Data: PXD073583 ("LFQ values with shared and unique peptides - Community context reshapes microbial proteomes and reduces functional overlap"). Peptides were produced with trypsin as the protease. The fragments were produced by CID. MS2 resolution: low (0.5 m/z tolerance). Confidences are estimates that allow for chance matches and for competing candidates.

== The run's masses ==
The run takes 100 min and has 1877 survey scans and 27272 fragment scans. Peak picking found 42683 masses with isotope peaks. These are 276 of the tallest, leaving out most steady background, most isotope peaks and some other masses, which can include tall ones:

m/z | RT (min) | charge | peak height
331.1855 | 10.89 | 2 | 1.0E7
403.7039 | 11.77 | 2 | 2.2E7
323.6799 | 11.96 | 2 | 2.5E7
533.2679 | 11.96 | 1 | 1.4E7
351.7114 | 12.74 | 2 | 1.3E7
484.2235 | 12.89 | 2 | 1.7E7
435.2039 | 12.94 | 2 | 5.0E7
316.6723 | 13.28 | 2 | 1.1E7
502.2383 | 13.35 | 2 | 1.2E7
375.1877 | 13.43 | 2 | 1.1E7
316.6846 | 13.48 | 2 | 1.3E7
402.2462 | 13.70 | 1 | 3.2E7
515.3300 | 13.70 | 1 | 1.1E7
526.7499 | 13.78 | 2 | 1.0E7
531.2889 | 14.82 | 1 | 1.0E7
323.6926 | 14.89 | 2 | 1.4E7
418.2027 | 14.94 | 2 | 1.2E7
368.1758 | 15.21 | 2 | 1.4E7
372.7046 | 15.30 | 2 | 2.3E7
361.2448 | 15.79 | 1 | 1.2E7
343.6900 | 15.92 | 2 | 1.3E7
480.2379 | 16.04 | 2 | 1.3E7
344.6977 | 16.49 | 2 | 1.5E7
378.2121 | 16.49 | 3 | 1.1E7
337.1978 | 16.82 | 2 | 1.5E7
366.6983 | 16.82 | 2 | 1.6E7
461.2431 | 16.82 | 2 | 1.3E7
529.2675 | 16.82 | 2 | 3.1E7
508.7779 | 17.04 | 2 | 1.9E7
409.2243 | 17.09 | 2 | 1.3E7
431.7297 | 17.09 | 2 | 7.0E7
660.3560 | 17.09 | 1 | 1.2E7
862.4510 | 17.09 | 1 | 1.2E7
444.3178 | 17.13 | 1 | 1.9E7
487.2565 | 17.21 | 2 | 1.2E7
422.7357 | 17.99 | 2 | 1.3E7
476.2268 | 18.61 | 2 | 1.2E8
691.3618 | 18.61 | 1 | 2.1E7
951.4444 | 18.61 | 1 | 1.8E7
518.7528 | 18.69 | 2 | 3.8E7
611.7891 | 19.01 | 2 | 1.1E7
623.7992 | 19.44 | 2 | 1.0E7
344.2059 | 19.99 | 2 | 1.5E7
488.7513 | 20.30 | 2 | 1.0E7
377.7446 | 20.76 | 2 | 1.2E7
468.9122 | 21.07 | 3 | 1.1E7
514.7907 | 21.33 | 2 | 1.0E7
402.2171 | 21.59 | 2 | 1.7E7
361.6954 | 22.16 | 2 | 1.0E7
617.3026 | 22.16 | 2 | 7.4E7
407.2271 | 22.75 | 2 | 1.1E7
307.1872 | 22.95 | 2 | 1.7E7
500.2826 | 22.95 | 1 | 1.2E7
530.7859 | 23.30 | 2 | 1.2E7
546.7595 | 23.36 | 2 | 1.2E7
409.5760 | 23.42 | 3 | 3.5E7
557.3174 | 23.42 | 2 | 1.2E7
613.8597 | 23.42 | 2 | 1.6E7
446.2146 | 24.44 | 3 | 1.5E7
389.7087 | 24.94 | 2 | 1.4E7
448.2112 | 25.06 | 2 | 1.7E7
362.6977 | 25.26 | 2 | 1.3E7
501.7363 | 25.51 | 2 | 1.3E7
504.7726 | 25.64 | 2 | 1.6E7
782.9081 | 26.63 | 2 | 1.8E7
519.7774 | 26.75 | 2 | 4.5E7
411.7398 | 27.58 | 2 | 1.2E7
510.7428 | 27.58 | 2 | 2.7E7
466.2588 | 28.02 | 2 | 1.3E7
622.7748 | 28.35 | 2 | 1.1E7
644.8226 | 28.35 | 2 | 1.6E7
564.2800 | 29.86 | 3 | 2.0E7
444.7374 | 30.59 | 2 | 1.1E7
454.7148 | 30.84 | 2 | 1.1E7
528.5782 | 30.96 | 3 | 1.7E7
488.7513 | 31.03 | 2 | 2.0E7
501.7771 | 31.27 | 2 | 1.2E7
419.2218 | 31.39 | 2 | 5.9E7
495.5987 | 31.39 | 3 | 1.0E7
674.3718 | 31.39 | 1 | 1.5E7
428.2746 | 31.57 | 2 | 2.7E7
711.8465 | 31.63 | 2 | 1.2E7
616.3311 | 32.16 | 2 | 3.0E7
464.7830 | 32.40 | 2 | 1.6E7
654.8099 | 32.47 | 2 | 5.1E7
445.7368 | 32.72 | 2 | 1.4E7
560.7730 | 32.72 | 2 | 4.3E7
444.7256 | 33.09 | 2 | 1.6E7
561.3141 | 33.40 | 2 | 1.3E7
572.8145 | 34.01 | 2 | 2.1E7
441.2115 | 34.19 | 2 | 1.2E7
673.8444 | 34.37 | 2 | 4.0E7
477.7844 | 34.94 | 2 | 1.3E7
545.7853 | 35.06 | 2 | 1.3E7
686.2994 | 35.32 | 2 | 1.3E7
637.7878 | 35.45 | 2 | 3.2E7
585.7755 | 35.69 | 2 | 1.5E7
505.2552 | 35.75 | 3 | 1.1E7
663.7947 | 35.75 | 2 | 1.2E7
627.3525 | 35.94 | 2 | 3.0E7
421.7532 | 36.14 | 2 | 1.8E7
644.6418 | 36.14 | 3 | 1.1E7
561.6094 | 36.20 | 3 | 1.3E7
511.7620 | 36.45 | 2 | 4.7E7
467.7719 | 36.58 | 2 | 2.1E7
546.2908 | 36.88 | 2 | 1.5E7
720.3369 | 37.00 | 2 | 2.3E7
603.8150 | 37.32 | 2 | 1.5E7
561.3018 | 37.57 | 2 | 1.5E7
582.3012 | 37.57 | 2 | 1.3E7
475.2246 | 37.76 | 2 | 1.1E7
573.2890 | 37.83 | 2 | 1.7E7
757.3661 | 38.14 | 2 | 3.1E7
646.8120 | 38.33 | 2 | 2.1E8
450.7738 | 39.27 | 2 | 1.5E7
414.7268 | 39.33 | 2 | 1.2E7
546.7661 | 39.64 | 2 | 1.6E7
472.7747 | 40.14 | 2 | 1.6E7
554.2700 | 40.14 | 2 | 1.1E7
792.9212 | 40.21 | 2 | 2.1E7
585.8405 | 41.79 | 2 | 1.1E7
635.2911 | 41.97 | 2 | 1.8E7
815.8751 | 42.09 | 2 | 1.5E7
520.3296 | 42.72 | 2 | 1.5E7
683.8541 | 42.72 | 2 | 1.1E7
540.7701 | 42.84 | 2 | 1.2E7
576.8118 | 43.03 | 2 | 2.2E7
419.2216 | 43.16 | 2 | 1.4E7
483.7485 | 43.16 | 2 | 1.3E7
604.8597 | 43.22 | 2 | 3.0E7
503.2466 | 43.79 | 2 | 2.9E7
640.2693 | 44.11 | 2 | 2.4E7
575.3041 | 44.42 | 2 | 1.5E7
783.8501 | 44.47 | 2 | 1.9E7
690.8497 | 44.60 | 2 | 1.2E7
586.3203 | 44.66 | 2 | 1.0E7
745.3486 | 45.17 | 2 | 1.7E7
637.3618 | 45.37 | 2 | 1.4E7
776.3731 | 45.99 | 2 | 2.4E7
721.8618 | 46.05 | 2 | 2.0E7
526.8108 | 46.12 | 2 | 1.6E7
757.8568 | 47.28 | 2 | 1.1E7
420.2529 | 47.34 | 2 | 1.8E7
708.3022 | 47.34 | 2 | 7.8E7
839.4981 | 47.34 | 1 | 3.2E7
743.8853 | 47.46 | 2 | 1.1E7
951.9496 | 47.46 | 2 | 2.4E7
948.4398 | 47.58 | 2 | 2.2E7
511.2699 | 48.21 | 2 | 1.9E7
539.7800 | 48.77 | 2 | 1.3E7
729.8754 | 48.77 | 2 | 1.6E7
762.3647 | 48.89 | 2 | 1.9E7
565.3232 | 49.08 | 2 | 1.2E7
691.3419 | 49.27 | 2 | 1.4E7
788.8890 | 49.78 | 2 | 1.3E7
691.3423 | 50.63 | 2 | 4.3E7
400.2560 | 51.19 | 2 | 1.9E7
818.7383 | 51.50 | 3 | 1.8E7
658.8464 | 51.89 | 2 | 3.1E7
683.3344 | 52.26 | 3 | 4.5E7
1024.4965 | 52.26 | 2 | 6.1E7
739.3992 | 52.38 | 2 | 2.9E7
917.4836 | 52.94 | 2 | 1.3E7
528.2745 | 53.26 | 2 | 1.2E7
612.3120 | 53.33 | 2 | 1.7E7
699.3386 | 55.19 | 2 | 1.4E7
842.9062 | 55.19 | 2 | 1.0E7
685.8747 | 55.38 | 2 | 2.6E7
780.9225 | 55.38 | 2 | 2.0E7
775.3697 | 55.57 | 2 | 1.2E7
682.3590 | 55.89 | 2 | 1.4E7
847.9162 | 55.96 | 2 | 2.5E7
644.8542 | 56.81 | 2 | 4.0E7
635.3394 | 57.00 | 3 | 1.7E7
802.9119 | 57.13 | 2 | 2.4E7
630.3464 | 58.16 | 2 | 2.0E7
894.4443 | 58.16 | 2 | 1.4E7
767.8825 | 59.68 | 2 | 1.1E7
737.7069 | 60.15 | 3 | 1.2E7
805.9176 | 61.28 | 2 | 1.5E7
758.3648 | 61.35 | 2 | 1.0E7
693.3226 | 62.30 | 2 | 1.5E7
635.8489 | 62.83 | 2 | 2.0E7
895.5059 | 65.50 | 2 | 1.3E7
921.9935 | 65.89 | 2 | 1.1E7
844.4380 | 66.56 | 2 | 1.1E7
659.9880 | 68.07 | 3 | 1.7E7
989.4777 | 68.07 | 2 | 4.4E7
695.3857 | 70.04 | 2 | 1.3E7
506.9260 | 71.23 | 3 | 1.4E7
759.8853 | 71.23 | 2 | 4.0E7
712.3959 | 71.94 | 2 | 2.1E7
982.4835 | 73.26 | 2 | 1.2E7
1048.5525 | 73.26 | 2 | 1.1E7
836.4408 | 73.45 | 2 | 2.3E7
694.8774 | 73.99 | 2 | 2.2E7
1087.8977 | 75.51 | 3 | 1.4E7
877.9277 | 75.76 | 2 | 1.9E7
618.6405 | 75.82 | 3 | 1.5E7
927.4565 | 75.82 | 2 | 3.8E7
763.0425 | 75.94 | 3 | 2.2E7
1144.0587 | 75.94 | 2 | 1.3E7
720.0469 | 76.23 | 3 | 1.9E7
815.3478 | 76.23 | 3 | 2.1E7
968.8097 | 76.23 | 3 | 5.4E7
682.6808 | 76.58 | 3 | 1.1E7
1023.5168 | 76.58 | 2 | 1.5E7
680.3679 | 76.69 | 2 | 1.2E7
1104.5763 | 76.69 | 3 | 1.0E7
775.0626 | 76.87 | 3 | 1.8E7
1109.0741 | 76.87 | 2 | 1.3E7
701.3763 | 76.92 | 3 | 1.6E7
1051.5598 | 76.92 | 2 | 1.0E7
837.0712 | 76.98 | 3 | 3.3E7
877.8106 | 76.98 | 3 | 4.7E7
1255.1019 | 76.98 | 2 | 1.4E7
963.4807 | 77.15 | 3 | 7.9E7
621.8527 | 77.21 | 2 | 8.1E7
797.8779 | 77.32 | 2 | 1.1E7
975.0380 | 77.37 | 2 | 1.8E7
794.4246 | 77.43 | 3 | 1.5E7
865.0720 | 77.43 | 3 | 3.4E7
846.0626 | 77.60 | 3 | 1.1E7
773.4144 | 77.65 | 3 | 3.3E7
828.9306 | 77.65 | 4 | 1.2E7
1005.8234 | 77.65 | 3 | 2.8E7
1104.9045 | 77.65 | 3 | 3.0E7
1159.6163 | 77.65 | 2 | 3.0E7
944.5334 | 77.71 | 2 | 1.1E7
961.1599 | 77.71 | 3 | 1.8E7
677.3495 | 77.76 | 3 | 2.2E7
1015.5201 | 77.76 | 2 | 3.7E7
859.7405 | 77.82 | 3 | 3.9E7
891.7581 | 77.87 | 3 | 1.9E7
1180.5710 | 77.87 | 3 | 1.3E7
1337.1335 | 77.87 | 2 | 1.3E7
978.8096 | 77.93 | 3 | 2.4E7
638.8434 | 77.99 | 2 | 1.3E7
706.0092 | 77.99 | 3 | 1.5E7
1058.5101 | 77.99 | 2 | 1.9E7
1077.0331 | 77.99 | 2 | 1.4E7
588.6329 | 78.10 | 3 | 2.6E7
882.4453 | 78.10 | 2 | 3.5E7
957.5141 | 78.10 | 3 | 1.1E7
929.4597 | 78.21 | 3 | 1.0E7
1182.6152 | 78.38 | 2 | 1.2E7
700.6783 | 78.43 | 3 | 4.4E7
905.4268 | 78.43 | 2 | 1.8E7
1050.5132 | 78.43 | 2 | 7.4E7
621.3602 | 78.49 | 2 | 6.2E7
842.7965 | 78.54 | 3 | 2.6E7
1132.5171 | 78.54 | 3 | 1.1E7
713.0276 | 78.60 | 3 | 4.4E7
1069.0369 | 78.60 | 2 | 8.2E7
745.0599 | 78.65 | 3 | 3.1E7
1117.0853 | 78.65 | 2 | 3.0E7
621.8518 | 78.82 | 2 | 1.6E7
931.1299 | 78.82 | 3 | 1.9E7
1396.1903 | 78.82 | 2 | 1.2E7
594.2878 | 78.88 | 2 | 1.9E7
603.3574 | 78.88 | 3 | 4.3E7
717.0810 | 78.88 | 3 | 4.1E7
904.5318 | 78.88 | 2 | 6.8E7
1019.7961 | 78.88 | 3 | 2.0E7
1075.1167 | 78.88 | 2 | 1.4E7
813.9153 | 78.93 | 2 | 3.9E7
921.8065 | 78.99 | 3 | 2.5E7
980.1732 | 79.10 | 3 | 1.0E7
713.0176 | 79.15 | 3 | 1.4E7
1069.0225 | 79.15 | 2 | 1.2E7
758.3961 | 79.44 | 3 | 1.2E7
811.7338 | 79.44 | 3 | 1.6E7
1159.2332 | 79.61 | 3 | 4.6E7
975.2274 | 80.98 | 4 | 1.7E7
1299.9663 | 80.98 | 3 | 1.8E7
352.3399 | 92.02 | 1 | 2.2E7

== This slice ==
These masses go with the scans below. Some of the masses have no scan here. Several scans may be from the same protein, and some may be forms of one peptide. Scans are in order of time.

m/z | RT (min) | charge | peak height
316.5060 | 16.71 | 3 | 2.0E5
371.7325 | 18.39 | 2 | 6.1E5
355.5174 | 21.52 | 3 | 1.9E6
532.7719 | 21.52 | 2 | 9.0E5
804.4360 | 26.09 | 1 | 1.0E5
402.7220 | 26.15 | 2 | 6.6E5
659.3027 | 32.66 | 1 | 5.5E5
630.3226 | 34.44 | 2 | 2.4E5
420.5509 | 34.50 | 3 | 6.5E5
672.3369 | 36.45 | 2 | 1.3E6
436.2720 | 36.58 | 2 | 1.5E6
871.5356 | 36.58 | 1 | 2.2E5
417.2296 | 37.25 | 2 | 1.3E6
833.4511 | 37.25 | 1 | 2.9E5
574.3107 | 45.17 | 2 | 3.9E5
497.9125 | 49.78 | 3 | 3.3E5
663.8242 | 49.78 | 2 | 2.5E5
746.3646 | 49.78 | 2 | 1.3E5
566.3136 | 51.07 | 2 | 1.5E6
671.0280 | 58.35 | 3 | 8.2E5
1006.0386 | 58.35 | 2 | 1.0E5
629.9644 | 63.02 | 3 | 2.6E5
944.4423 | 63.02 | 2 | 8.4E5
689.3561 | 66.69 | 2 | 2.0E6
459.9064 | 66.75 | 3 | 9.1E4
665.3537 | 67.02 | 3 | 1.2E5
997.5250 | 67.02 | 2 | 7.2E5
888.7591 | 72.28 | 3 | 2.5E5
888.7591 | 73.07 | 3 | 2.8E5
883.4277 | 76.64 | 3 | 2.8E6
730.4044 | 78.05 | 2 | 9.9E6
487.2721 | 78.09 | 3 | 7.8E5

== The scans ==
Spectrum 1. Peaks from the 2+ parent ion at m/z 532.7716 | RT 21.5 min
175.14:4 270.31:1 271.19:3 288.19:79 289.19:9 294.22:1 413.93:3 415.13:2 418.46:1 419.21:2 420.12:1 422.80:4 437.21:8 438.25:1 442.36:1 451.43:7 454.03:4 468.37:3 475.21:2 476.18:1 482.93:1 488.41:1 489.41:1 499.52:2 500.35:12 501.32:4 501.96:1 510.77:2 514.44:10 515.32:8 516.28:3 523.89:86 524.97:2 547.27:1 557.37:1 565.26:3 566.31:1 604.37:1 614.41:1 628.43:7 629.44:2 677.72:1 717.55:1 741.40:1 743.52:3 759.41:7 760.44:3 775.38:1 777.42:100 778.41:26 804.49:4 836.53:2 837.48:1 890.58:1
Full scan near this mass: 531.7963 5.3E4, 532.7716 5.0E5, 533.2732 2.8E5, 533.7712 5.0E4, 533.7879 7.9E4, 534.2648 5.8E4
Fragment assignments: y1+ +R 175.14, y2+ +L 288.19, y4+ +PD 500.35, y5+ +K 628.43, y6+ +D 743.52, y7++ +T 422.80, y8++ +G 451.43, b4+ 437.21, b5+ +K 565.26, b7+ +PD 777.42, y2-NH3+ 271.19, b4-H2O+ 419.21, b7-H2O+ 759.41, precursor-H2O++ 523.89, b4+ isotope 438.25, y4+ isotope 501.32, b5+ isotope 566.31, y5+ isotope 629.44, b7+ isotope 778.41
Candidates, best first:
- YGTDKPDLR [firm, 99%]

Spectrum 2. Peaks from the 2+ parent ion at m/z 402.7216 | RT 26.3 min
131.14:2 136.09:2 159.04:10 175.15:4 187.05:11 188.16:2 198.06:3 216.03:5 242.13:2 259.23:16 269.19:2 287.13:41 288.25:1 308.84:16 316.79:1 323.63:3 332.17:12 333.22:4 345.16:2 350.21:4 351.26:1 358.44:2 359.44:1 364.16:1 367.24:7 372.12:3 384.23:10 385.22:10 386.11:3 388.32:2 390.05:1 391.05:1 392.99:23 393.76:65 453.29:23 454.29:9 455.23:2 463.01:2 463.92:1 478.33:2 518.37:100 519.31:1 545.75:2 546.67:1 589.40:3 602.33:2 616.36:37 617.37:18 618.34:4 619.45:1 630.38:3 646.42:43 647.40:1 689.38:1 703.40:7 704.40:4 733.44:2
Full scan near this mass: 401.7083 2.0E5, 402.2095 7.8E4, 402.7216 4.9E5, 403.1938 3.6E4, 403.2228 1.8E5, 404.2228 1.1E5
Fragment assignments: y1+ +R 175.15, y4+ +PFV 518.37, y5+ +A 589.40, y6+ +G 646.42, y6++ 323.63, b2+ +AS 159.04, b3+ +G 216.03, b4+ +A 287.13, b5+ +P 384.23, b7+ +FV 630.38, b3-H2O+ 198.06, a2+ 131.14, precursor-H2O++ 393.76, y4+ isotope 519.31, y6+ isotope 647.40
Candidates, best first:
- ASGAPFVR [firm, 99%]

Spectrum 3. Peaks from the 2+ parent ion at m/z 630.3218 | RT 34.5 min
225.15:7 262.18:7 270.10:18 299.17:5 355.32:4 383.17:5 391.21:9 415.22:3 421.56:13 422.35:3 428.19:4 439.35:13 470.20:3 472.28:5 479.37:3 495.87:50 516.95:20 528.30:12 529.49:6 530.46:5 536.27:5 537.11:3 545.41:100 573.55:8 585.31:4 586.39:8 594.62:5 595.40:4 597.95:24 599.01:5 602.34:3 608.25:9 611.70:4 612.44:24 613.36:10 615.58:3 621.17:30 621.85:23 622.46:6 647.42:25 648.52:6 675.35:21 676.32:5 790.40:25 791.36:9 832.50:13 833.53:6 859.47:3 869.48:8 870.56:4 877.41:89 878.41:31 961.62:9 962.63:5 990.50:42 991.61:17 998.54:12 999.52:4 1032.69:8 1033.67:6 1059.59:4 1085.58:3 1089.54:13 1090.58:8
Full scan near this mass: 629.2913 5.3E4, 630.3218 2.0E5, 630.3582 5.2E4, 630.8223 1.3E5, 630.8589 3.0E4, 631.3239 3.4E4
Fragment assignments: y2+ +SR 262.18, y3+ +E 391.21, y4+ +H 528.30, y5+ +F 675.35, y6+ +D 790.40, y7+ +S 877.41, y7++ 439.35, y8+ +I 990.50, y8++ 495.87, y9+ +V 1089.54, y9++ 545.41, b3+ +AVV 270.10, b4+ +I 383.17, b5+ +S 470.20, b6+ +D 585.31, b8+ +FH 869.48, b9+ +E 998.54, b10+ +S 1085.58, y7-H2O+ 859.47, a4+ 355.32, precursor-H2O++ 621.17, y5+ isotope 676.32, y6+ isotope 791.36, b8+ isotope 870.56, y7+ isotope 878.41, y8+ isotope 991.61, b9+ isotope 999.52, y9+ isotope 1090.58
Candidates, best first:
- AVVISDFHESR [firm, 99%]

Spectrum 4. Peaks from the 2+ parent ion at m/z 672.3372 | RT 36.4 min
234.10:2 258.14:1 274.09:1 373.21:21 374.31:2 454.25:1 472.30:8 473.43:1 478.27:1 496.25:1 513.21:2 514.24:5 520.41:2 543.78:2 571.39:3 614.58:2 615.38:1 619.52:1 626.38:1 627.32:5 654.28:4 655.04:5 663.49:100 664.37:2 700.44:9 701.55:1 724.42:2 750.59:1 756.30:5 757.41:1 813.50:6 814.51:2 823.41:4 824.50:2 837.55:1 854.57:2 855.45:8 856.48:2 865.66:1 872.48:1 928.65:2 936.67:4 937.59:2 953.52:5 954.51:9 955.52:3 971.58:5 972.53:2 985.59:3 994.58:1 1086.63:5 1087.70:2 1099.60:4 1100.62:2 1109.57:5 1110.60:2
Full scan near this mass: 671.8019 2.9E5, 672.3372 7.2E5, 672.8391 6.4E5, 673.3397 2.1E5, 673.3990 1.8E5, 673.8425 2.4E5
Fragment assignments: y3+ +PEK 373.21, y4+ +V 472.30, y5+ +V 571.39, y6+ +E 700.44, y7+ +I 813.50, y9+ +GD 985.59, y10+ +T 1086.63, y10++ 543.78, b8+ 872.48, b9+ +V 971.58, b5-H2O+ 513.21, b5-NH3+ 514.24, b6-NH3+ 627.32, b7-NH3+ 756.30, b8-H2O+ 854.57, b8-NH3+ 855.45, b9-H2O+ 953.52, b9-NH3+ 954.51, precursor-H2O++ 663.49, y3+ isotope 374.31, y4+ isotope 473.43, y6+ isotope 701.55, b7-NH3+ isotope 757.41, y7+ isotope 814.51, b8-NH3+ isotope 856.48, b9-NH3+ isotope 955.52, b9+ isotope 972.53, y10+ isotope 1087.70
Candidates, best first:
- QETGDIEVVPEK [firm, 99%]

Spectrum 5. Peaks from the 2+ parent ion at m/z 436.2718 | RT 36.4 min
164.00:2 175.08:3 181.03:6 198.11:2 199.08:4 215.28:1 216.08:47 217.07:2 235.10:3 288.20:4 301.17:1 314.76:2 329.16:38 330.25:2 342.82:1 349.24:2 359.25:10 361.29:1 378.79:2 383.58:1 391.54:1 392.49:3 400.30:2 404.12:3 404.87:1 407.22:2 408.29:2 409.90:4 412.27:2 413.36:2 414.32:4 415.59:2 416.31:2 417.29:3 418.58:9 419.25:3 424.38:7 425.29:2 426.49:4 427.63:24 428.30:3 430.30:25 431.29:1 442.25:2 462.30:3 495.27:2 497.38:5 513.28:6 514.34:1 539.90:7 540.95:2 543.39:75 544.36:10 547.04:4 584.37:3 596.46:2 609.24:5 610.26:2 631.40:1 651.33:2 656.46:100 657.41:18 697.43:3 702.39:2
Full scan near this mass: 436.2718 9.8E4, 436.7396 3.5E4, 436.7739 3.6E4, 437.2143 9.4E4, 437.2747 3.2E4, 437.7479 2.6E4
Fragment assignments: y1+ +R 175.08, y2+ +L 288.20, y3+ +A 359.25, y4+ +A 430.30, y5+ +I 543.39, y6+ +I 656.46, b2+ +SQ 216.08, b3+ +I 329.16, b4+ +I 442.25, b5+ +A 513.28, b6+ +A 584.37, b7+ +L 697.43, y4-NH3+ 413.36, b2-NH3+ 199.08, a4+ 414.32, y4+ isotope 431.29, b5+ isotope 514.34, y5+ isotope 544.36, y6+ isotope 657.41
Candidates, best first:
- SQIIAALR [firm, 99%]

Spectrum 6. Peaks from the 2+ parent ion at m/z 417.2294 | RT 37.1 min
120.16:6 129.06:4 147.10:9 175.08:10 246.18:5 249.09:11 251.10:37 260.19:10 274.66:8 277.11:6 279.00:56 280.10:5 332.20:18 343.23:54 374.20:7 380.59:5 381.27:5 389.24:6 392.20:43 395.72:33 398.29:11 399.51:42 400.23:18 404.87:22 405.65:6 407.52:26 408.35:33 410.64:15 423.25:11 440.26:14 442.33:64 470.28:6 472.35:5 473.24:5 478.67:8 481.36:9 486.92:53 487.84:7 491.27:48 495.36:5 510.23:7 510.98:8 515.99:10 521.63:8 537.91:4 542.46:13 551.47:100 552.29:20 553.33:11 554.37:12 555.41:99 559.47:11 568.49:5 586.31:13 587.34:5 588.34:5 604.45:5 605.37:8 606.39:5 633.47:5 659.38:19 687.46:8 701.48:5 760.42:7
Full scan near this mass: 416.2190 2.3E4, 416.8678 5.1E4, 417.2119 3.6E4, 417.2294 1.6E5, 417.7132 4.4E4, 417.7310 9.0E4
Fragment assignments: y1+ +R 175.08, y2+ +A 246.18, y3+ +P 343.23, y4+ +V 442.33, y5+ +L 555.41, b2+ +DY 279.00, b3+ +L 392.20, b4+ +V 491.27, b5+ +P 588.34, b6+ +A 659.38, y6-NH3+ 701.48, b3-H2O+ 374.20, b4-H2O+ 473.24, a2+ 251.10, precursor-H2O++ 408.35
Candidates, best first:
- DYLVPAR [firm, 98%]

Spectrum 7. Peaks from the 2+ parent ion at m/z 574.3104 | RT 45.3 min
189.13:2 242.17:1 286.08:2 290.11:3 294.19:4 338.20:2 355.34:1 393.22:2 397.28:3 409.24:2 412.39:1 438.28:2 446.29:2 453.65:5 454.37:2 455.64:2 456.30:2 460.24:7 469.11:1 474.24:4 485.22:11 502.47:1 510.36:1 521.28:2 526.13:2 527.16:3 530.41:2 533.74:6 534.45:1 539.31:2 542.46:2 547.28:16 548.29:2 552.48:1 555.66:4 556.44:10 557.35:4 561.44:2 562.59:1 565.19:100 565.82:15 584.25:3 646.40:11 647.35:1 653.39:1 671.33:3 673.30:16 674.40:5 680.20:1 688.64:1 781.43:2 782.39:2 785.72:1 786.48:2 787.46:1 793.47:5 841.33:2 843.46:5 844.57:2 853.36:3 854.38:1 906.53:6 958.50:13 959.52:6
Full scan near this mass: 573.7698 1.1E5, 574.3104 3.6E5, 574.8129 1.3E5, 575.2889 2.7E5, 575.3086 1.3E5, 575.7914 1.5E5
Fragment assignments: y2+ +DR 290.11, y4+ +GI 460.24, y5+ +S 547.28, y6+ +V 646.40, y7+ +M[Oxidation] 793.47, y7++ 397.28, y8+ +L 906.53, b4-NH3+ 485.22, b5-NH3+ 584.25, b6-NH3+ 671.33, a4+ 474.24, precursor-H2O++ 565.19, y5+ isotope 548.29, y6+ isotope 647.35
Candidates, best first:
- QLLM[Oxidation]VSGIDR [firm, 99%]

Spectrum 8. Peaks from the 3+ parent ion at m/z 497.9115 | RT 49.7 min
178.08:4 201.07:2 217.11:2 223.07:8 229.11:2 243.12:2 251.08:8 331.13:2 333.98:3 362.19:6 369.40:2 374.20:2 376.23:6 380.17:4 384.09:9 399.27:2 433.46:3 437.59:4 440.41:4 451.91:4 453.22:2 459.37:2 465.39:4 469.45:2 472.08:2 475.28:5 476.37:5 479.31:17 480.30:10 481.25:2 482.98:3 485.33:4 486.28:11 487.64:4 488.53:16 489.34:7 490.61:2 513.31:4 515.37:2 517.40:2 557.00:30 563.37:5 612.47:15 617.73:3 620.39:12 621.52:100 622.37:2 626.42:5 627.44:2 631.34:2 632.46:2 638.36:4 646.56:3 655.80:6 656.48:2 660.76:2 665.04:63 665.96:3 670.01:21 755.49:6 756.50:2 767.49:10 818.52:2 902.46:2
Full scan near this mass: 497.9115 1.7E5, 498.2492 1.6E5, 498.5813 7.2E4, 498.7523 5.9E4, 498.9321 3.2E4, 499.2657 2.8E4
Fragment assignments: y4+ 513.31, y5+ +I 626.42, y6+ +E 755.49, y7+ +F 902.46, y7++ 451.91, y9++ +LP 557.00, y10++ +E 621.52, y11++ +S 665.04, b2+ +YS 251.08, b3+ +E 380.17, y10-H2O++ 612.47, b3-H2O+ 362.19, b4-H2O+ 475.28, a2+ 223.07, y5+ isotope 627.44, y6+ isotope 756.50
Candidates, best first:
- YSELPFEINHSR [firm, 99%]

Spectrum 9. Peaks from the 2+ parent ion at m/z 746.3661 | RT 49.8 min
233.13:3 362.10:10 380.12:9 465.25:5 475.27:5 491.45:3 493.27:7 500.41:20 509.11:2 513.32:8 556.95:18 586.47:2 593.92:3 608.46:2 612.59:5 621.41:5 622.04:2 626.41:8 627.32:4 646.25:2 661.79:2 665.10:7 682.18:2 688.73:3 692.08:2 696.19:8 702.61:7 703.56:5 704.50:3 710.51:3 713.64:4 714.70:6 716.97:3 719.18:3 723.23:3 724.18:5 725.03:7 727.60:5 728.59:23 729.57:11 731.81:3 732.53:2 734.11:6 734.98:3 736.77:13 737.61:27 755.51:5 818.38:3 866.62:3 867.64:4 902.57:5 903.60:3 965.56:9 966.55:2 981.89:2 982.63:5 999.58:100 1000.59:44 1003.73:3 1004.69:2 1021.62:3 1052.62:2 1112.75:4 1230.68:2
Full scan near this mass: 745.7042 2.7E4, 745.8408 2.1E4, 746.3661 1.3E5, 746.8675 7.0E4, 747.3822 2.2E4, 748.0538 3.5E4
Same neutral mass as scan 8, in a different charge state and at about the same time. The peaks in common include that scan's b3+, y4+, y5+, y6+, y7+, y9++ and y10++.
Fragment assignments: y4+ 513.32, y5+ +I 626.41, y6+ +E 755.51, y7+ +F 902.57, y8+ +P 999.58, y8++ 500.41, y9+ +L 1112.75, y9++ 556.95, y10++ +E 621.41, b3+ +YSE 380.12, b4+ +L 493.27, b10+ 1230.68, y5-H2O+ 608.46, y8-NH3+ 982.63, b2-H2O+ 233.13, b3-H2O+ 362.10, b4-H2O+ 475.27, a4+ 465.25, precursor-H2O++ 737.61, y5+ isotope 627.32, y7+ isotope 903.60, y8+ isotope 1000.59
Candidates, best first:
- YSELPFEINHSR [firm, 99%]

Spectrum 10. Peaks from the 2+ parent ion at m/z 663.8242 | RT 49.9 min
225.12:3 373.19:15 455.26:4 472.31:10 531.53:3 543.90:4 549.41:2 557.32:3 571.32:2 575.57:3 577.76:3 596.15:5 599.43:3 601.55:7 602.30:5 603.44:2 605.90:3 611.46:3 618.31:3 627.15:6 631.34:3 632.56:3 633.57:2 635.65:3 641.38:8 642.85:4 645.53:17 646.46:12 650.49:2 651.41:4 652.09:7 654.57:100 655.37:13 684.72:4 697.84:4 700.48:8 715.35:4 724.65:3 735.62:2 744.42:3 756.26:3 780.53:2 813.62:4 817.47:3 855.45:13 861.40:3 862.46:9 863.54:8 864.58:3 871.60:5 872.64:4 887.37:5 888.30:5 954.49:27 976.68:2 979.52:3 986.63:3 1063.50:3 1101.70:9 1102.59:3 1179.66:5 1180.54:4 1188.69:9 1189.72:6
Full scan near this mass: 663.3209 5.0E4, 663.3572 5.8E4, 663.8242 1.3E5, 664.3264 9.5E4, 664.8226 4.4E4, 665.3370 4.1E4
Against scan 4, this peptide measures about 17.03 Da lighter. Shared peaks include that scan's y3+, y4+, y5+, y6+, y7+ and y10++. Moved by the same mass: scan 4's b8+ to 855.45, b9+ to 954.49.
Fragment assignments: y3+ +PEK 373.19, y4+ +V 472.31, y5+ +V 571.32, y6+ +E 700.48, y7+ +I 813.62, y10++ +TGD 543.90, b7+ 756.26, b8+ +V 855.45, b9+ +V 954.49, b11+ +PE 1180.54, y4-NH3+ 455.26, precursor-H2O++ 654.57
Candidates, best first:
- [Gln->pyro-Glu]-QETGDIEVVPEK [firm, 99%]

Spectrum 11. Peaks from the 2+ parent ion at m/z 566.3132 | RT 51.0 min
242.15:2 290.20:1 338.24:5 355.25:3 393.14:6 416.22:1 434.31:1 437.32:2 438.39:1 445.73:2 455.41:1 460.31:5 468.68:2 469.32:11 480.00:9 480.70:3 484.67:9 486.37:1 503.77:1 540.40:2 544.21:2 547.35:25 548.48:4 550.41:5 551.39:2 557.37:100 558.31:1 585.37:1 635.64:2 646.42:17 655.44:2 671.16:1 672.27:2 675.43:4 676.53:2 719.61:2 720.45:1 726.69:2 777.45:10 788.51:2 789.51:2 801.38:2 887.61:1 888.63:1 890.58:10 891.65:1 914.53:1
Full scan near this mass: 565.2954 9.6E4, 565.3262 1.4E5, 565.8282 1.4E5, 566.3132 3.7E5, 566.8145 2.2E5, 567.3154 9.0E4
Against scan 7, this peptide measures about 15.99 Da lighter. Shared peaks include scan 7's y4+, y5+ and y6+. Moved by the same mass: scan 7's y7+ to 777.45, y8+ to 890.58.
Fragment assignments: y4+ 460.31, y5+ +S 547.35, y6+ +V 646.42, y7+ +M 777.45, y8+ +L 890.58, b3+ +QLL 355.25, b3-NH3+ 338.24, b4-NH3+ 469.32, precursor-H2O++ 557.37, y5+ isotope 548.48, y8+ isotope 891.65
Candidates, best first:
- QLLMVSGIDR [firm, 99%]

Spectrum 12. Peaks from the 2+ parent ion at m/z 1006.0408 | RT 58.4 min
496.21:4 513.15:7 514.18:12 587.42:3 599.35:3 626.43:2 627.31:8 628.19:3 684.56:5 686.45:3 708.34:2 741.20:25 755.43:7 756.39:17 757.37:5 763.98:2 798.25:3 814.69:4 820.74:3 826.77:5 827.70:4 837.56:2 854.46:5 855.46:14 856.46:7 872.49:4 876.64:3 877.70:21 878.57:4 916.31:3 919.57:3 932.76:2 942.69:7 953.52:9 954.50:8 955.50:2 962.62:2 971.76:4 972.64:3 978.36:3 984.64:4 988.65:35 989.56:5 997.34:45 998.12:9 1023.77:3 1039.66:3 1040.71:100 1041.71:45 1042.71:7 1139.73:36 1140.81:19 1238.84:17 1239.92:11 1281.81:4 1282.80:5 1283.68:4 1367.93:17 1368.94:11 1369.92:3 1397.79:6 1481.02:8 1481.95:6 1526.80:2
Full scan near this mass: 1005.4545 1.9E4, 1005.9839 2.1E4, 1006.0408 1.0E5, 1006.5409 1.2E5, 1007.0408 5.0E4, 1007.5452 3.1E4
Against scan 4, this peptide measures about 667.41 Da heavier. Recurring here: that scan's b8+. Moved by the same mass: that scan's y3+ to 1040.71 (y9+ here), y4+ to 1139.73 (y10+ here), y5+ to 1238.84 (y11+ here), y6+ to 1367.93 (y12+ here), y7+ to 1481.02 (y13+ here).
Fragment assignments: y5+ 587.42, y6+ +V 686.45, y7+ +K 814.69, y9+ +PE 1040.71, y10+ +V 1139.73, y11+ +V 1238.84, y12+ +E 1367.93, y12++ 684.56, y13+ +I 1481.02, y13++ 741.20, y16++ +TGD 877.70, b8+ 872.49, b5-NH3+ 514.18, b6-H2O+ 626.43, b6-NH3+ 627.31, b7-H2O+ 755.43, b7-NH3+ 756.39, b8-H2O+ 854.46, b8-NH3+ 855.46, b9-H2O+ 953.52, precursor-H2O++ 997.34, b6-NH3+ isotope 628.19, b7-NH3+ isotope 757.37, b8-NH3+ isotope 856.46, y9+ isotope 1041.71, y10+ isotope 1140.81, y11+ isotope 1239.92, y12+ isotope 1368.94, y13+ isotope 1481.95
Candidates, best first:
- QETGDIEVVPEKVEILGR [firm, 99%]

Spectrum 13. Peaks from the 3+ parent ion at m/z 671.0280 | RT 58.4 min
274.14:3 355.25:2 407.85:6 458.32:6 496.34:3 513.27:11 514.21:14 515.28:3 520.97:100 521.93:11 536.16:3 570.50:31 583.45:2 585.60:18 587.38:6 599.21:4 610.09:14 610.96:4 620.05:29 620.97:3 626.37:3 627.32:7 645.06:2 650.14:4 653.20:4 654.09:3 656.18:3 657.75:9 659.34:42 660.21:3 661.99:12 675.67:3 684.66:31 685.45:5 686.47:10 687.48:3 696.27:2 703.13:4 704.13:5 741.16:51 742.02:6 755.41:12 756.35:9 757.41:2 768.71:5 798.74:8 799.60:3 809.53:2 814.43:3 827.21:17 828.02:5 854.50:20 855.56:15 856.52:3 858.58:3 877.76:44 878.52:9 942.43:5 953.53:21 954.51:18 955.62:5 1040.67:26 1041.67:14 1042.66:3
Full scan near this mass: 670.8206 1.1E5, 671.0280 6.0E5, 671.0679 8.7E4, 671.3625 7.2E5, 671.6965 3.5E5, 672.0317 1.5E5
The same neutral mass as scan 12, in a different charge state and at about the same time. Shared peaks include that scan's y5+, y6+, y7+, y9+, y12++, y13++ and y16++.
Fragment assignments: y4+ 458.32, y5+ +E 587.38, y6+ +V 686.47, y7+ +K 814.43, y9+ +PE 1040.67, y9++ 520.97, y10++ +V 570.50, y11++ +V 620.05, y12++ +E 684.66, y13++ +I 741.16, y14++ +D 798.74, y15++ +G 827.21, y16++ +T 877.76, y16+++ 585.60, b5-H2O+ 513.27, b5-NH3+ 514.21, b6-H2O+ 626.37, b6-NH3+ 627.32, b7-H2O+ 755.41, b8-H2O+ 854.50, b9-H2O+ 953.53, b5-NH3+ isotope 515.28, y6+ isotope 687.48, y9+ isotope 1041.67
Candidates, best first:
- QETGDIEVVPEKVEILGR [firm, 99%]

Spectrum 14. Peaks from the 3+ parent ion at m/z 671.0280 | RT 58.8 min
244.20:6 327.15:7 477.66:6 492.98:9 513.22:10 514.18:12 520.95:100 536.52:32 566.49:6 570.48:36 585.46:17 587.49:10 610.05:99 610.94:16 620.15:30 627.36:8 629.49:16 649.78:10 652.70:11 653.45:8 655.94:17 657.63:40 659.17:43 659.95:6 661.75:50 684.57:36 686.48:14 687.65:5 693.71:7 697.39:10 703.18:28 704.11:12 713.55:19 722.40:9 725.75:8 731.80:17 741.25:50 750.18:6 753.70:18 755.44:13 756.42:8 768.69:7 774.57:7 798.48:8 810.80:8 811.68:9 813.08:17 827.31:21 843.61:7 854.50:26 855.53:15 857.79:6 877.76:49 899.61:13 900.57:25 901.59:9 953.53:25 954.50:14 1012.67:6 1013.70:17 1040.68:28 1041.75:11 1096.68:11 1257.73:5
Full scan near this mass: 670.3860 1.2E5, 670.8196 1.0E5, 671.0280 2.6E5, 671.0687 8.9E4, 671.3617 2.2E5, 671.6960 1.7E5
The same precursor as scan 13 and at about the same time. Recurring here: that scan's y10++, y11++, y12++, y13++, y14++, y15++, y16++ and y16+++.
Fragment assignments: y5+ 587.49, y6+ +V 686.48, y9+ +PEK 1040.68, y9++ 520.95, y10++ +V 570.48, y11++ +V 620.15, y12++ +E 684.57, y13++ +I 741.25, y14++ +D 798.48, y15++ +G 827.31, y16++ +T 877.76, y16+++ 585.46, y3-H2O+ 327.15, b5-H2O+ 513.22, b5-NH3+ 514.18, b6-NH3+ 627.36, b7-H2O+ 755.44, b8-H2O+ 854.50, b9-H2O+ 953.53, y6+ isotope 687.65, b7-H2O+ isotope 756.42, b8-H2O+ isotope 855.53, b9-H2O+ isotope 954.50, y9+ isotope 1041.75
Candidates, best first:
- QETGDIEVVPEKVEILGR [firm, 99%]

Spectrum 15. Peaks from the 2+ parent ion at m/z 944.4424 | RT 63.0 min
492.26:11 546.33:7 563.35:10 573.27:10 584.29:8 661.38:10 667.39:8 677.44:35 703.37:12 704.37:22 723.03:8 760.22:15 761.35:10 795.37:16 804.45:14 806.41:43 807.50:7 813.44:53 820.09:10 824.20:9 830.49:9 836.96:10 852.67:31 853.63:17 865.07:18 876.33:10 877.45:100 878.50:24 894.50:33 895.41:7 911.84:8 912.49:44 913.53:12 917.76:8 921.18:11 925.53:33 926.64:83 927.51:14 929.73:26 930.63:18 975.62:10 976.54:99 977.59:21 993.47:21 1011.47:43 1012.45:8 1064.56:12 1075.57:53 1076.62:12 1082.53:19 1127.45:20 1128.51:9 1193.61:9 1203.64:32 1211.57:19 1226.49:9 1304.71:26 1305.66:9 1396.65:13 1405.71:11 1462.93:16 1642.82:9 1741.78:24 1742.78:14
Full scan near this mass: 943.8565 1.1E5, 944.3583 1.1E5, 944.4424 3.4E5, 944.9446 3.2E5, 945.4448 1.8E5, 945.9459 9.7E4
Fragment assignments: y4+ 492.26, y5+ +A 563.35, y6+ +N 677.44, y7+ +E 806.41, y8+ +A 877.45, y9+ +V 976.54, y10+ +V 1075.57, y11+ +Q 1203.64, y12+ +T 1304.71, y13+ +T 1405.71, y13++ 703.37, b5+ 584.29, b8+ +TQV 912.49, b9+ +V 1011.47, b10+ +A 1082.53, b11+ +E 1211.57, b13+ +NA 1396.65, b15+ +DM 1642.82, b16+ +V 1741.78, y5-NH3+ 546.33, y14-H2O++ 723.03, b6-H2O+ 667.39, b7-H2O+ 795.37, b8-H2O+ 894.50, b9-H2O+ 993.47, b10-H2O+ 1064.56, b11-H2O+ 1193.61, b7+ or y15++ 813.44, y7+ isotope 807.50, y8+ isotope 878.50, b8+ isotope 913.53, y9+ isotope 977.59, b9+ isotope 1012.45, y10+ isotope 1076.62, y12+ isotope 1305.66, b16+ isotope 1742.78
Candidates, best first:
- DFYGTTQVVAENADMVK [firm, 99%]

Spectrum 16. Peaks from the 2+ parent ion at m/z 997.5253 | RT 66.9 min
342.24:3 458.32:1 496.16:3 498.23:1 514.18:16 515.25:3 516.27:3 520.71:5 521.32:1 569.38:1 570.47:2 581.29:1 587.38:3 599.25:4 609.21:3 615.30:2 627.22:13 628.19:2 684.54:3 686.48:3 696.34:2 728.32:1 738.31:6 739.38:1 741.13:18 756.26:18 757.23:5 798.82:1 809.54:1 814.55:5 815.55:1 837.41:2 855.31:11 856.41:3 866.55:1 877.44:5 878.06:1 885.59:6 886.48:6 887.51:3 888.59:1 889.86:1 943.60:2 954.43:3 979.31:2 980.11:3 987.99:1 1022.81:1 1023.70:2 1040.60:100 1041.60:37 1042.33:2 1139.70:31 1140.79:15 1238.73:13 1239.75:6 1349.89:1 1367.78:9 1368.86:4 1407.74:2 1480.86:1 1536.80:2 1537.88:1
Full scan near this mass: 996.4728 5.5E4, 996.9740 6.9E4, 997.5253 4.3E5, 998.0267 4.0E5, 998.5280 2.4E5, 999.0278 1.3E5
Against scan 13, the neutral mass is about 17.03 Da lighter. Recurring here: scan 13's y5+, y6+, y7+, y9+, y9++, y12++, y13++ and y16++.
Fragment assignments: y4+ 458.32, y5+ +E 587.38, y6+ +V 686.48, y7+ +K 814.55, y8+ +E 943.60, y9+ +P 1040.60, y9++ 520.71, y10+ +V 1139.70, y11+ +V 1238.73, y12+ +E 1367.78, y12++ 684.54, y13++ +I 741.13, y16++ +TGD 877.44, b3+ +[Gln->pyro-Glu]-QET 342.24, b5+ +GD 514.18, b6+ +I 627.22, b7+ +E 756.26, b8+ +V 855.31, b9+ +V 954.43, b13+ 1407.74, y9-NH3+ 1023.70, b5-H2O+ 496.16, b6-H2O+ 609.21, b7-H2O+ 738.31, a6+ 599.25, b5+ isotope 515.25, b6+ isotope 628.19, b7+ isotope 757.23, y7+ isotope 815.55, b8+ isotope 856.41, y9+ isotope 1041.60, y10+ isotope 1140.79, y11+ isotope 1239.75, y12+ isotope 1368.86
Candidates, best first:
- [Gln->pyro-Glu]-QETGDIEVVPEKVEILGR [firm, 99%]

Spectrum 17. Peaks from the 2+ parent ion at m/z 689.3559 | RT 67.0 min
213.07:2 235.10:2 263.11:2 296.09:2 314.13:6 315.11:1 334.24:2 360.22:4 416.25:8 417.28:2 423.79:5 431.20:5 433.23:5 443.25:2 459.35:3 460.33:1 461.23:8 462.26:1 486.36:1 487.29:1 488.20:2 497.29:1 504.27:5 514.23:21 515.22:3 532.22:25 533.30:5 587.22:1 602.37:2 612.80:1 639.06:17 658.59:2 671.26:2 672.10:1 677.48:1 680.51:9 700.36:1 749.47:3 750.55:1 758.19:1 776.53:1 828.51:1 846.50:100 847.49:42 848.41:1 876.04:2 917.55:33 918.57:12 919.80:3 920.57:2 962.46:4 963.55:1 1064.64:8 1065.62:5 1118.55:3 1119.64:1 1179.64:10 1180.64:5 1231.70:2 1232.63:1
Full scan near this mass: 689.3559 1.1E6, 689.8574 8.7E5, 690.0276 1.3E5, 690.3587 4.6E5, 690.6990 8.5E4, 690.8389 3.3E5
Fragment assignments: y4+ 416.25, y6+ +AD 602.37, y7+ +F 749.47, y8+ +P 846.50, y8++ 423.79, y9+ +A 917.55, y9++ 459.35, y10+ +F 1064.64, y11+ +D 1179.64, y12++ +P 639.06, b3+ +TPD 314.13, b4+ +F 461.23, b5+ +A 532.22, b9+ 962.46, b11+ +GV 1118.55, b12+ +I 1231.70, b3-H2O+ 296.09, b4-H2O+ 443.25, b5-H2O+ 514.23, a4+ 433.23, a5+ 504.27, precursor-H2O++ 680.51, y4+ isotope 417.28, b4+ isotope 462.26, b5+ isotope 533.30, y7+ isotope 750.55, y9+ isotope 918.57, b9+ isotope 963.55, y10+ isotope 1065.62, b11+ isotope 1119.64, y11+ isotope 1180.64, b12+ isotope 1232.63
Candidates, best first:
- TPDFAPFADGVIK [firm, 99%]

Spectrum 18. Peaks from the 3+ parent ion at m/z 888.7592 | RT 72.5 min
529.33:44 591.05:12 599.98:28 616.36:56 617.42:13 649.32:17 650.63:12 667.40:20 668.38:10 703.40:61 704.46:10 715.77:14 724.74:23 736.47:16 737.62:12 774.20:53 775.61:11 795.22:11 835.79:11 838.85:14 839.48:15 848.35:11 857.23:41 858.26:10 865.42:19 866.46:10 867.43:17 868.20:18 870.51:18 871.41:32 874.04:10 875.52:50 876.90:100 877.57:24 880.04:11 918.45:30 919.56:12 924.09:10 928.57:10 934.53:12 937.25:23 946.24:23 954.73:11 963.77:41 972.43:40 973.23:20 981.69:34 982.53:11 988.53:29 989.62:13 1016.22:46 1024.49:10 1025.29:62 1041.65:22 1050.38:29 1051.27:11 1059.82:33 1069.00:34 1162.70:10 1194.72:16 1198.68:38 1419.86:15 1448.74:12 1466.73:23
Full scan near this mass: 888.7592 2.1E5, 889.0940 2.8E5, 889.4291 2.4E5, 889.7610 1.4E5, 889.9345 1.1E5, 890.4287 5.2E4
Fragment assignments: y5+ 529.33, y6+ +S 616.36, y7+ +S 703.40, y9+ +TA 875.52, y10+ +L 988.53, y12+ +PI 1198.68, y12++ 599.98, y13++ +T 650.63, b13+ 1466.73, b15++ +PI 838.85, b17++ +LT 946.24, b18++ +A 981.69, b19++ +S 1025.29, b20++ +S 1069.00, y12-H2O++ 591.05, b19-H2O++ 1016.22, y6+ isotope 617.42, y7+ isotope 704.46
Candidates, best first:
- SSM[Oxidation]LDHGFMEITTPILTASSPEGAR [tentative, 50%]
- SSMLDHGFM[Oxidation]EITTPILTASSPEGAR [tentative, 40%]
Positional isomers that this scan does not fully resolve.

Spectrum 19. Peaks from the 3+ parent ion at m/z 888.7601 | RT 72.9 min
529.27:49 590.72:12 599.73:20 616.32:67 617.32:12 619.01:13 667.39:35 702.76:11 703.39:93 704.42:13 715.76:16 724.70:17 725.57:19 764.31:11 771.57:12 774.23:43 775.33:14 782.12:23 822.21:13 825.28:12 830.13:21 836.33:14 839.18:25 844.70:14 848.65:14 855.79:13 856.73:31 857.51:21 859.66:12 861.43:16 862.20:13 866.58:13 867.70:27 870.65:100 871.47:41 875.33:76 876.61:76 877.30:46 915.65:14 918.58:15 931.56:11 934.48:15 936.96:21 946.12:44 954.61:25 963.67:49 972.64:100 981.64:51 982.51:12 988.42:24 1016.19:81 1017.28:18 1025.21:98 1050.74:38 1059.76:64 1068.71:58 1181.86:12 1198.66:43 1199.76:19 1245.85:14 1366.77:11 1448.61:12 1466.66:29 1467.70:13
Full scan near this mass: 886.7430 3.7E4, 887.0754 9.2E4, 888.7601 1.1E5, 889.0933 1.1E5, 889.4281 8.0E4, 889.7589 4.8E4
Fragment assignments: y5+ 529.27, y6+ +S 616.32, y7+ +S 703.39, y8+ +A 774.23, y10+ +LT 988.42, y12+ +PI 1198.66, y12++ 599.73, y16++ 822.21, b13+ 1466.66, b15++ +PI 839.18, b17++ +LT 946.12, b18++ +A 981.64, b19++ +S 1025.21, b20++ +S 1068.71, b22++ +PE 1181.86, b13-H2O+ 1448.61, b17-H2O++ 936.96, b18-H2O++ 972.64, b19-H2O++ 1016.19, b8+ or y9+ 875.33, y23++ or b24++ 1245.85, y6+ isotope 617.32, y7+ isotope 704.42, y8+ isotope 775.33, y12+ isotope 1199.76, b13+ isotope 1467.70
Candidates, best first:
- SSMLDHGFM[Oxidation]EITTPILTASSPEGAR [tentative, 55%]
- SSM[Oxidation]LDHGFMEITTPILTASSPEGAR [speculative, 35%]
Positional isomers that this scan does not fully resolve.

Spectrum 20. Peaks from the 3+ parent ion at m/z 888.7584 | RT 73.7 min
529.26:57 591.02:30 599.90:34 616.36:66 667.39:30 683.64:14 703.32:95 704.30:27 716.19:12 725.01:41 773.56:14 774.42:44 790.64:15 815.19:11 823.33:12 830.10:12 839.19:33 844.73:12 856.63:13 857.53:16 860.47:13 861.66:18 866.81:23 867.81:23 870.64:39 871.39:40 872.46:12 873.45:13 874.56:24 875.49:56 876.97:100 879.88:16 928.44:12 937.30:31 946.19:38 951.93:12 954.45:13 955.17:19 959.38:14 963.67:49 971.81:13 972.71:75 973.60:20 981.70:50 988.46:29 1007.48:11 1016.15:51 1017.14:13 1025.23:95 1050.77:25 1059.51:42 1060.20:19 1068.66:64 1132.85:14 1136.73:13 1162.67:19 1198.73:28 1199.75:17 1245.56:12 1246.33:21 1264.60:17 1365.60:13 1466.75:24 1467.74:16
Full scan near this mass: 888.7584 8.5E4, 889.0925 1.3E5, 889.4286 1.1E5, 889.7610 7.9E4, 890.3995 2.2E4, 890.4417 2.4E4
Fragment assignments: y5+ 529.26, y6+ +S 616.36, y7+ +S 703.32, y8+ +A 774.42, y9+ +T 875.49, y10+ +L 988.46, y12+ +PI 1198.73, y12++ 599.90, b11+ 1264.60, b12+ +T 1365.60, b12++ 683.64, b13+ +T 1466.75, b15++ +PI 839.19, b17++ +LT 946.19, b18++ +A 981.70, b19++ +S 1025.23, b20++ +S 1068.66, b8-H2O+ 873.45, b13-H2O++ 725.01, b14-H2O++ 773.56, b15-H2O++ 830.10, b18-H2O++ 972.71, b19-H2O++ 1016.15, b20-H2O++ 1059.51, y23++ or b24++ 1245.56, y7+ isotope 704.30, y12+ isotope 1199.75, b13+ isotope 1467.74
Candidates, best first:
- SSM[Oxidation]LDHGFMEITTPILTASSPEGAR [tentative, 45%]
- SSMLDHGFM[Oxidation]EITTPILTASSPEGAR [tentative, 40%]
Positional isomers that this scan does not fully resolve.

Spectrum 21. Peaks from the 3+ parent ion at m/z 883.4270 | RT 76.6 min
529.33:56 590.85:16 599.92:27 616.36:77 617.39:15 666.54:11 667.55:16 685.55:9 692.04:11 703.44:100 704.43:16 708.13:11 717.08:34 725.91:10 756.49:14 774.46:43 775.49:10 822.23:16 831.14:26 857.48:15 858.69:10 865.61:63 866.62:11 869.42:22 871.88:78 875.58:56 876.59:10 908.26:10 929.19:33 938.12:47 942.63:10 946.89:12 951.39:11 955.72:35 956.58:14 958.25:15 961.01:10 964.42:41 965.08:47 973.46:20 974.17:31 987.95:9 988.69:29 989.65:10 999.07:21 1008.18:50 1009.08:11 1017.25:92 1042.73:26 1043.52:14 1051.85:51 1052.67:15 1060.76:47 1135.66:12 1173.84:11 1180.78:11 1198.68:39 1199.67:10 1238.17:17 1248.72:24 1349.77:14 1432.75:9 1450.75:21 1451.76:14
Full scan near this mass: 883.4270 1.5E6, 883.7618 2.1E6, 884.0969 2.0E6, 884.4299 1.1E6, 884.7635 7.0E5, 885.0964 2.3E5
Fragment assignments: y5+ 529.33, y6+ +S 616.36, y7+ +S 703.44, y8+ +A 774.46, y9+ +T 875.58, y10+ +L 988.69, y12+ +PI 1198.68, y12++ 599.92, y18++ 961.01, b10+ 1135.66, b11+ +I 1248.72, b12+ +T 1349.77, b13+ +T 1450.75, b13++ 725.91, b15++ +PI 831.14, b17++ +LT 938.12, b18++ +A 973.46, b19++ +S 1017.25, b20++ +S 1060.76, b22++ +PE 1173.84, y8-H2O+ 756.49, b12-H2O++ 666.54, b13-H2O+ 1432.75, b13-H2O++ 717.08, b17-H2O++ 929.19, b19-H2O++ 1008.18, y16++ or b15-H2O++ 822.23, b8-H2O+ or y9-H2O+ 857.48, y6+ isotope 617.39, y7+ isotope 704.43, y8+ isotope 775.49, y9+ isotope 876.59, y12+ isotope 1199.67, b13+ isotope 1451.76
Candidates, best first:
- SSMLDHGFMEITTPILTASSPEGAR [firm, 99%]

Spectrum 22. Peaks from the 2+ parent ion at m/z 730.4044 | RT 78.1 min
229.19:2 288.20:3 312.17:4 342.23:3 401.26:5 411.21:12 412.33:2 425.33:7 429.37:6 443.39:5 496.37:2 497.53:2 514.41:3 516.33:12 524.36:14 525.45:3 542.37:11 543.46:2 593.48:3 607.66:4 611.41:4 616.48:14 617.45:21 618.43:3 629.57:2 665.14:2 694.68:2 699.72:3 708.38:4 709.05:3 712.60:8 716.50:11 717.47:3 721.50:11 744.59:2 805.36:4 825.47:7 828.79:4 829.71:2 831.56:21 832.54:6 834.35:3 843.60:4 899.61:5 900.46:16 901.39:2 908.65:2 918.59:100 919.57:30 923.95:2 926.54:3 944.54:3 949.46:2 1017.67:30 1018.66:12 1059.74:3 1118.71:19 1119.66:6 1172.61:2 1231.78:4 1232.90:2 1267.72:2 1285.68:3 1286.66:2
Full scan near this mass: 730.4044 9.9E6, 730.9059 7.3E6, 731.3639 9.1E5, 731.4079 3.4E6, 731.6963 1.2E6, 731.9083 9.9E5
Fragment assignments: y2+ +LR 288.20, y3+ +L 401.26, y4+ +D 516.33, y5+ +T 617.45, y6+ +V 716.50, y7+ +D 831.56, y8+ +S 918.59, y9+ +V 1017.67, y10+ +T 1118.71, y11+ +L 1231.78, y11++ 616.48, b2+ +ID 229.19, b3+ +L 342.23, b4+ +T 443.39, b5+ +V 542.37, b8+ +SDV 843.60, b9+ +T 944.54, b10+ +D 1059.74, b11+ +L 1172.61, b12+ +L 1285.68, b4-H2O+ 425.33, b5-H2O+ 524.36, b6-H2O+ 611.41, b8-H2O+ 825.47, b9-H2O+ 926.54, b12-H2O+ 1267.72, a5+ 514.41, precursor-H2O++ 721.50, b5-H2O+ isotope 525.45, b5+ isotope 543.46, y5+ isotope 618.43, y6+ isotope 717.47, y7+ isotope 832.54, y8+ isotope 919.57, y9+ isotope 1018.66, y10+ isotope 1119.66, y11+ isotope 1232.90, b12+ isotope 1286.66
Candidates, best first:
- IDLTVSDVTDLLR [firm, 99%]

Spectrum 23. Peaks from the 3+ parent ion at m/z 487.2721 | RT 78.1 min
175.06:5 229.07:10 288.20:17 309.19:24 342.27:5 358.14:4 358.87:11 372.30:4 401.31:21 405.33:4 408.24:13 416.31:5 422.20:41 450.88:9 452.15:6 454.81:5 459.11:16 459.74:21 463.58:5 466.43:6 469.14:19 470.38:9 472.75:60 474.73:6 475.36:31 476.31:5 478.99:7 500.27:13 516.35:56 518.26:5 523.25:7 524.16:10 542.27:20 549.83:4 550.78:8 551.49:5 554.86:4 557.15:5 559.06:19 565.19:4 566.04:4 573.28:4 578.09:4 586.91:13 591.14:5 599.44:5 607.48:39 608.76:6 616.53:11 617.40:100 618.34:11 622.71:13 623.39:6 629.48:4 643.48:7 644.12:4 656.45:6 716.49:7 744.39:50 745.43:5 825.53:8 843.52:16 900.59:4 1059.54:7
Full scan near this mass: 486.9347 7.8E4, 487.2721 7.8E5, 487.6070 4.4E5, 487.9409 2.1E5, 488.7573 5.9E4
The same neutral mass as scan 22, in a different charge state and at about the same time. Shared peaks include that scan's b8+, b10+, y2+, y3+, y4+, y5+, y6+ and y11++.
Fragment assignments: y1+ +R 175.06, y2+ +L 288.20, y3+ +L 401.31, y4+ +D 516.35, y5+ +T 617.40, y5++ 309.19, y6+ +V 716.49, y6++ 358.87, y7++ +D 416.31, y8++ +S 459.74, y11++ +LTV 616.53, b2+ +ID 229.07, b3+ +L 342.27, b5+ +TV 542.27, b6+ +S 629.48, b7+ +D 744.39, b8+ +V 843.52, b8++ 422.20, b9++ +T 472.75, b10+ +D 1059.54, b11++ +L 586.91, b12++ +L 643.48, y5-H2O+ 599.44, y8-H2O++ 450.88, y9-H2O++ 500.27, y10-H2O++ 550.78, y11-H2O++ 607.48, b8-H2O+ 825.53, y5+ isotope 618.34, b7+ isotope 745.43
Candidates, best first:
- IDLTVSDVTDLLR [firm, 99%]

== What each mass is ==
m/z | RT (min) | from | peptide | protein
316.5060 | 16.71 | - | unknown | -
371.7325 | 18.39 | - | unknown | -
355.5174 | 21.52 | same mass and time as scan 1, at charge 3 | YGTDKPDLR | aspS
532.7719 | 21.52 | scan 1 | YGTDKPDLR | aspS
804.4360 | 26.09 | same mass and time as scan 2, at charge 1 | ASGAPFVR | aspS
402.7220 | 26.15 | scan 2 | ASGAPFVR | aspS
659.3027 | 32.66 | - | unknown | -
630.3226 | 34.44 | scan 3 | AVVISDFHESR | aspS
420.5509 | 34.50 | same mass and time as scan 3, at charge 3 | AVVISDFHESR | aspS
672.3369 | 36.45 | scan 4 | QETGDIEVVPEK | aspS
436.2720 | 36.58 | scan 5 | SQIIAALR | aspS
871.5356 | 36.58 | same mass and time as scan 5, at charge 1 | SQIIAALR | aspS
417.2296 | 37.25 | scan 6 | DYLVPAR | aspS
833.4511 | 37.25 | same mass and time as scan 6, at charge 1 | DYLVPAR | aspS
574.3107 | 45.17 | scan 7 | QLLM[Oxidation]VSGIDR | aspS
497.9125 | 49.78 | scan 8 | YSELPFEINHSR | aspS
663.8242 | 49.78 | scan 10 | [Gln->pyro-Glu]-QETGDIEVVPEK | aspS
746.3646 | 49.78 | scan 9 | YSELPFEINHSR | aspS
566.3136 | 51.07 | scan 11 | QLLMVSGIDR | aspS
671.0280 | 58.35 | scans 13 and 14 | QETGDIEVVPEKVEILGR | aspS
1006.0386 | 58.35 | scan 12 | QETGDIEVVPEKVEILGR | aspS
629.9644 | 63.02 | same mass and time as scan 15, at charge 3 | DFYGTTQVVAENADMVK | aspS
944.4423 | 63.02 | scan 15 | DFYGTTQVVAENADMVK | aspS
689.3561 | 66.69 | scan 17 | TPDFAPFADGVIK | aspS
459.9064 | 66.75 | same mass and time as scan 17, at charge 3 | TPDFAPFADGVIK | aspS
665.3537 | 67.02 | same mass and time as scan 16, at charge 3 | [Gln->pyro-Glu]-QETGDIEVVPEKVEILGR | aspS
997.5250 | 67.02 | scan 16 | [Gln->pyro-Glu]-QETGDIEVVPEKVEILGR | aspS
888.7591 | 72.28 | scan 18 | SSM[Oxidation]LDHGFMEITTPILTASSPEGAR (site uncertain) | aspS
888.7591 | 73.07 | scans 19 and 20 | SSMLDHGFM[Oxidation]EITTPILTASSPEGAR (site uncertain) | aspS
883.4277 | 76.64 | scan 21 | SSMLDHGFMEITTPILTASSPEGAR | aspS
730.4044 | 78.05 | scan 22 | IDLTVSDVTDLLR | aspS
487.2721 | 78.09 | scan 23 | IDLTVSDVTDLLR | aspS

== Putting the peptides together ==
- Scans 1, 2, 3, 4, 5, 6, 7, 8, 9, 10, 11, 12, 13, 14, 15, 16, 17, 18, 19, 20, 21, 22 and 23: 13 peptides of Aspartate--tRNA ligase (aspS, A0A1M6BWM7, Butyrivibrio fibrisolvens). These scans cover residues 43-59, 86-103, 106-117, 145-184, 202-211, 269-276 and 286-331 of its 591 residues.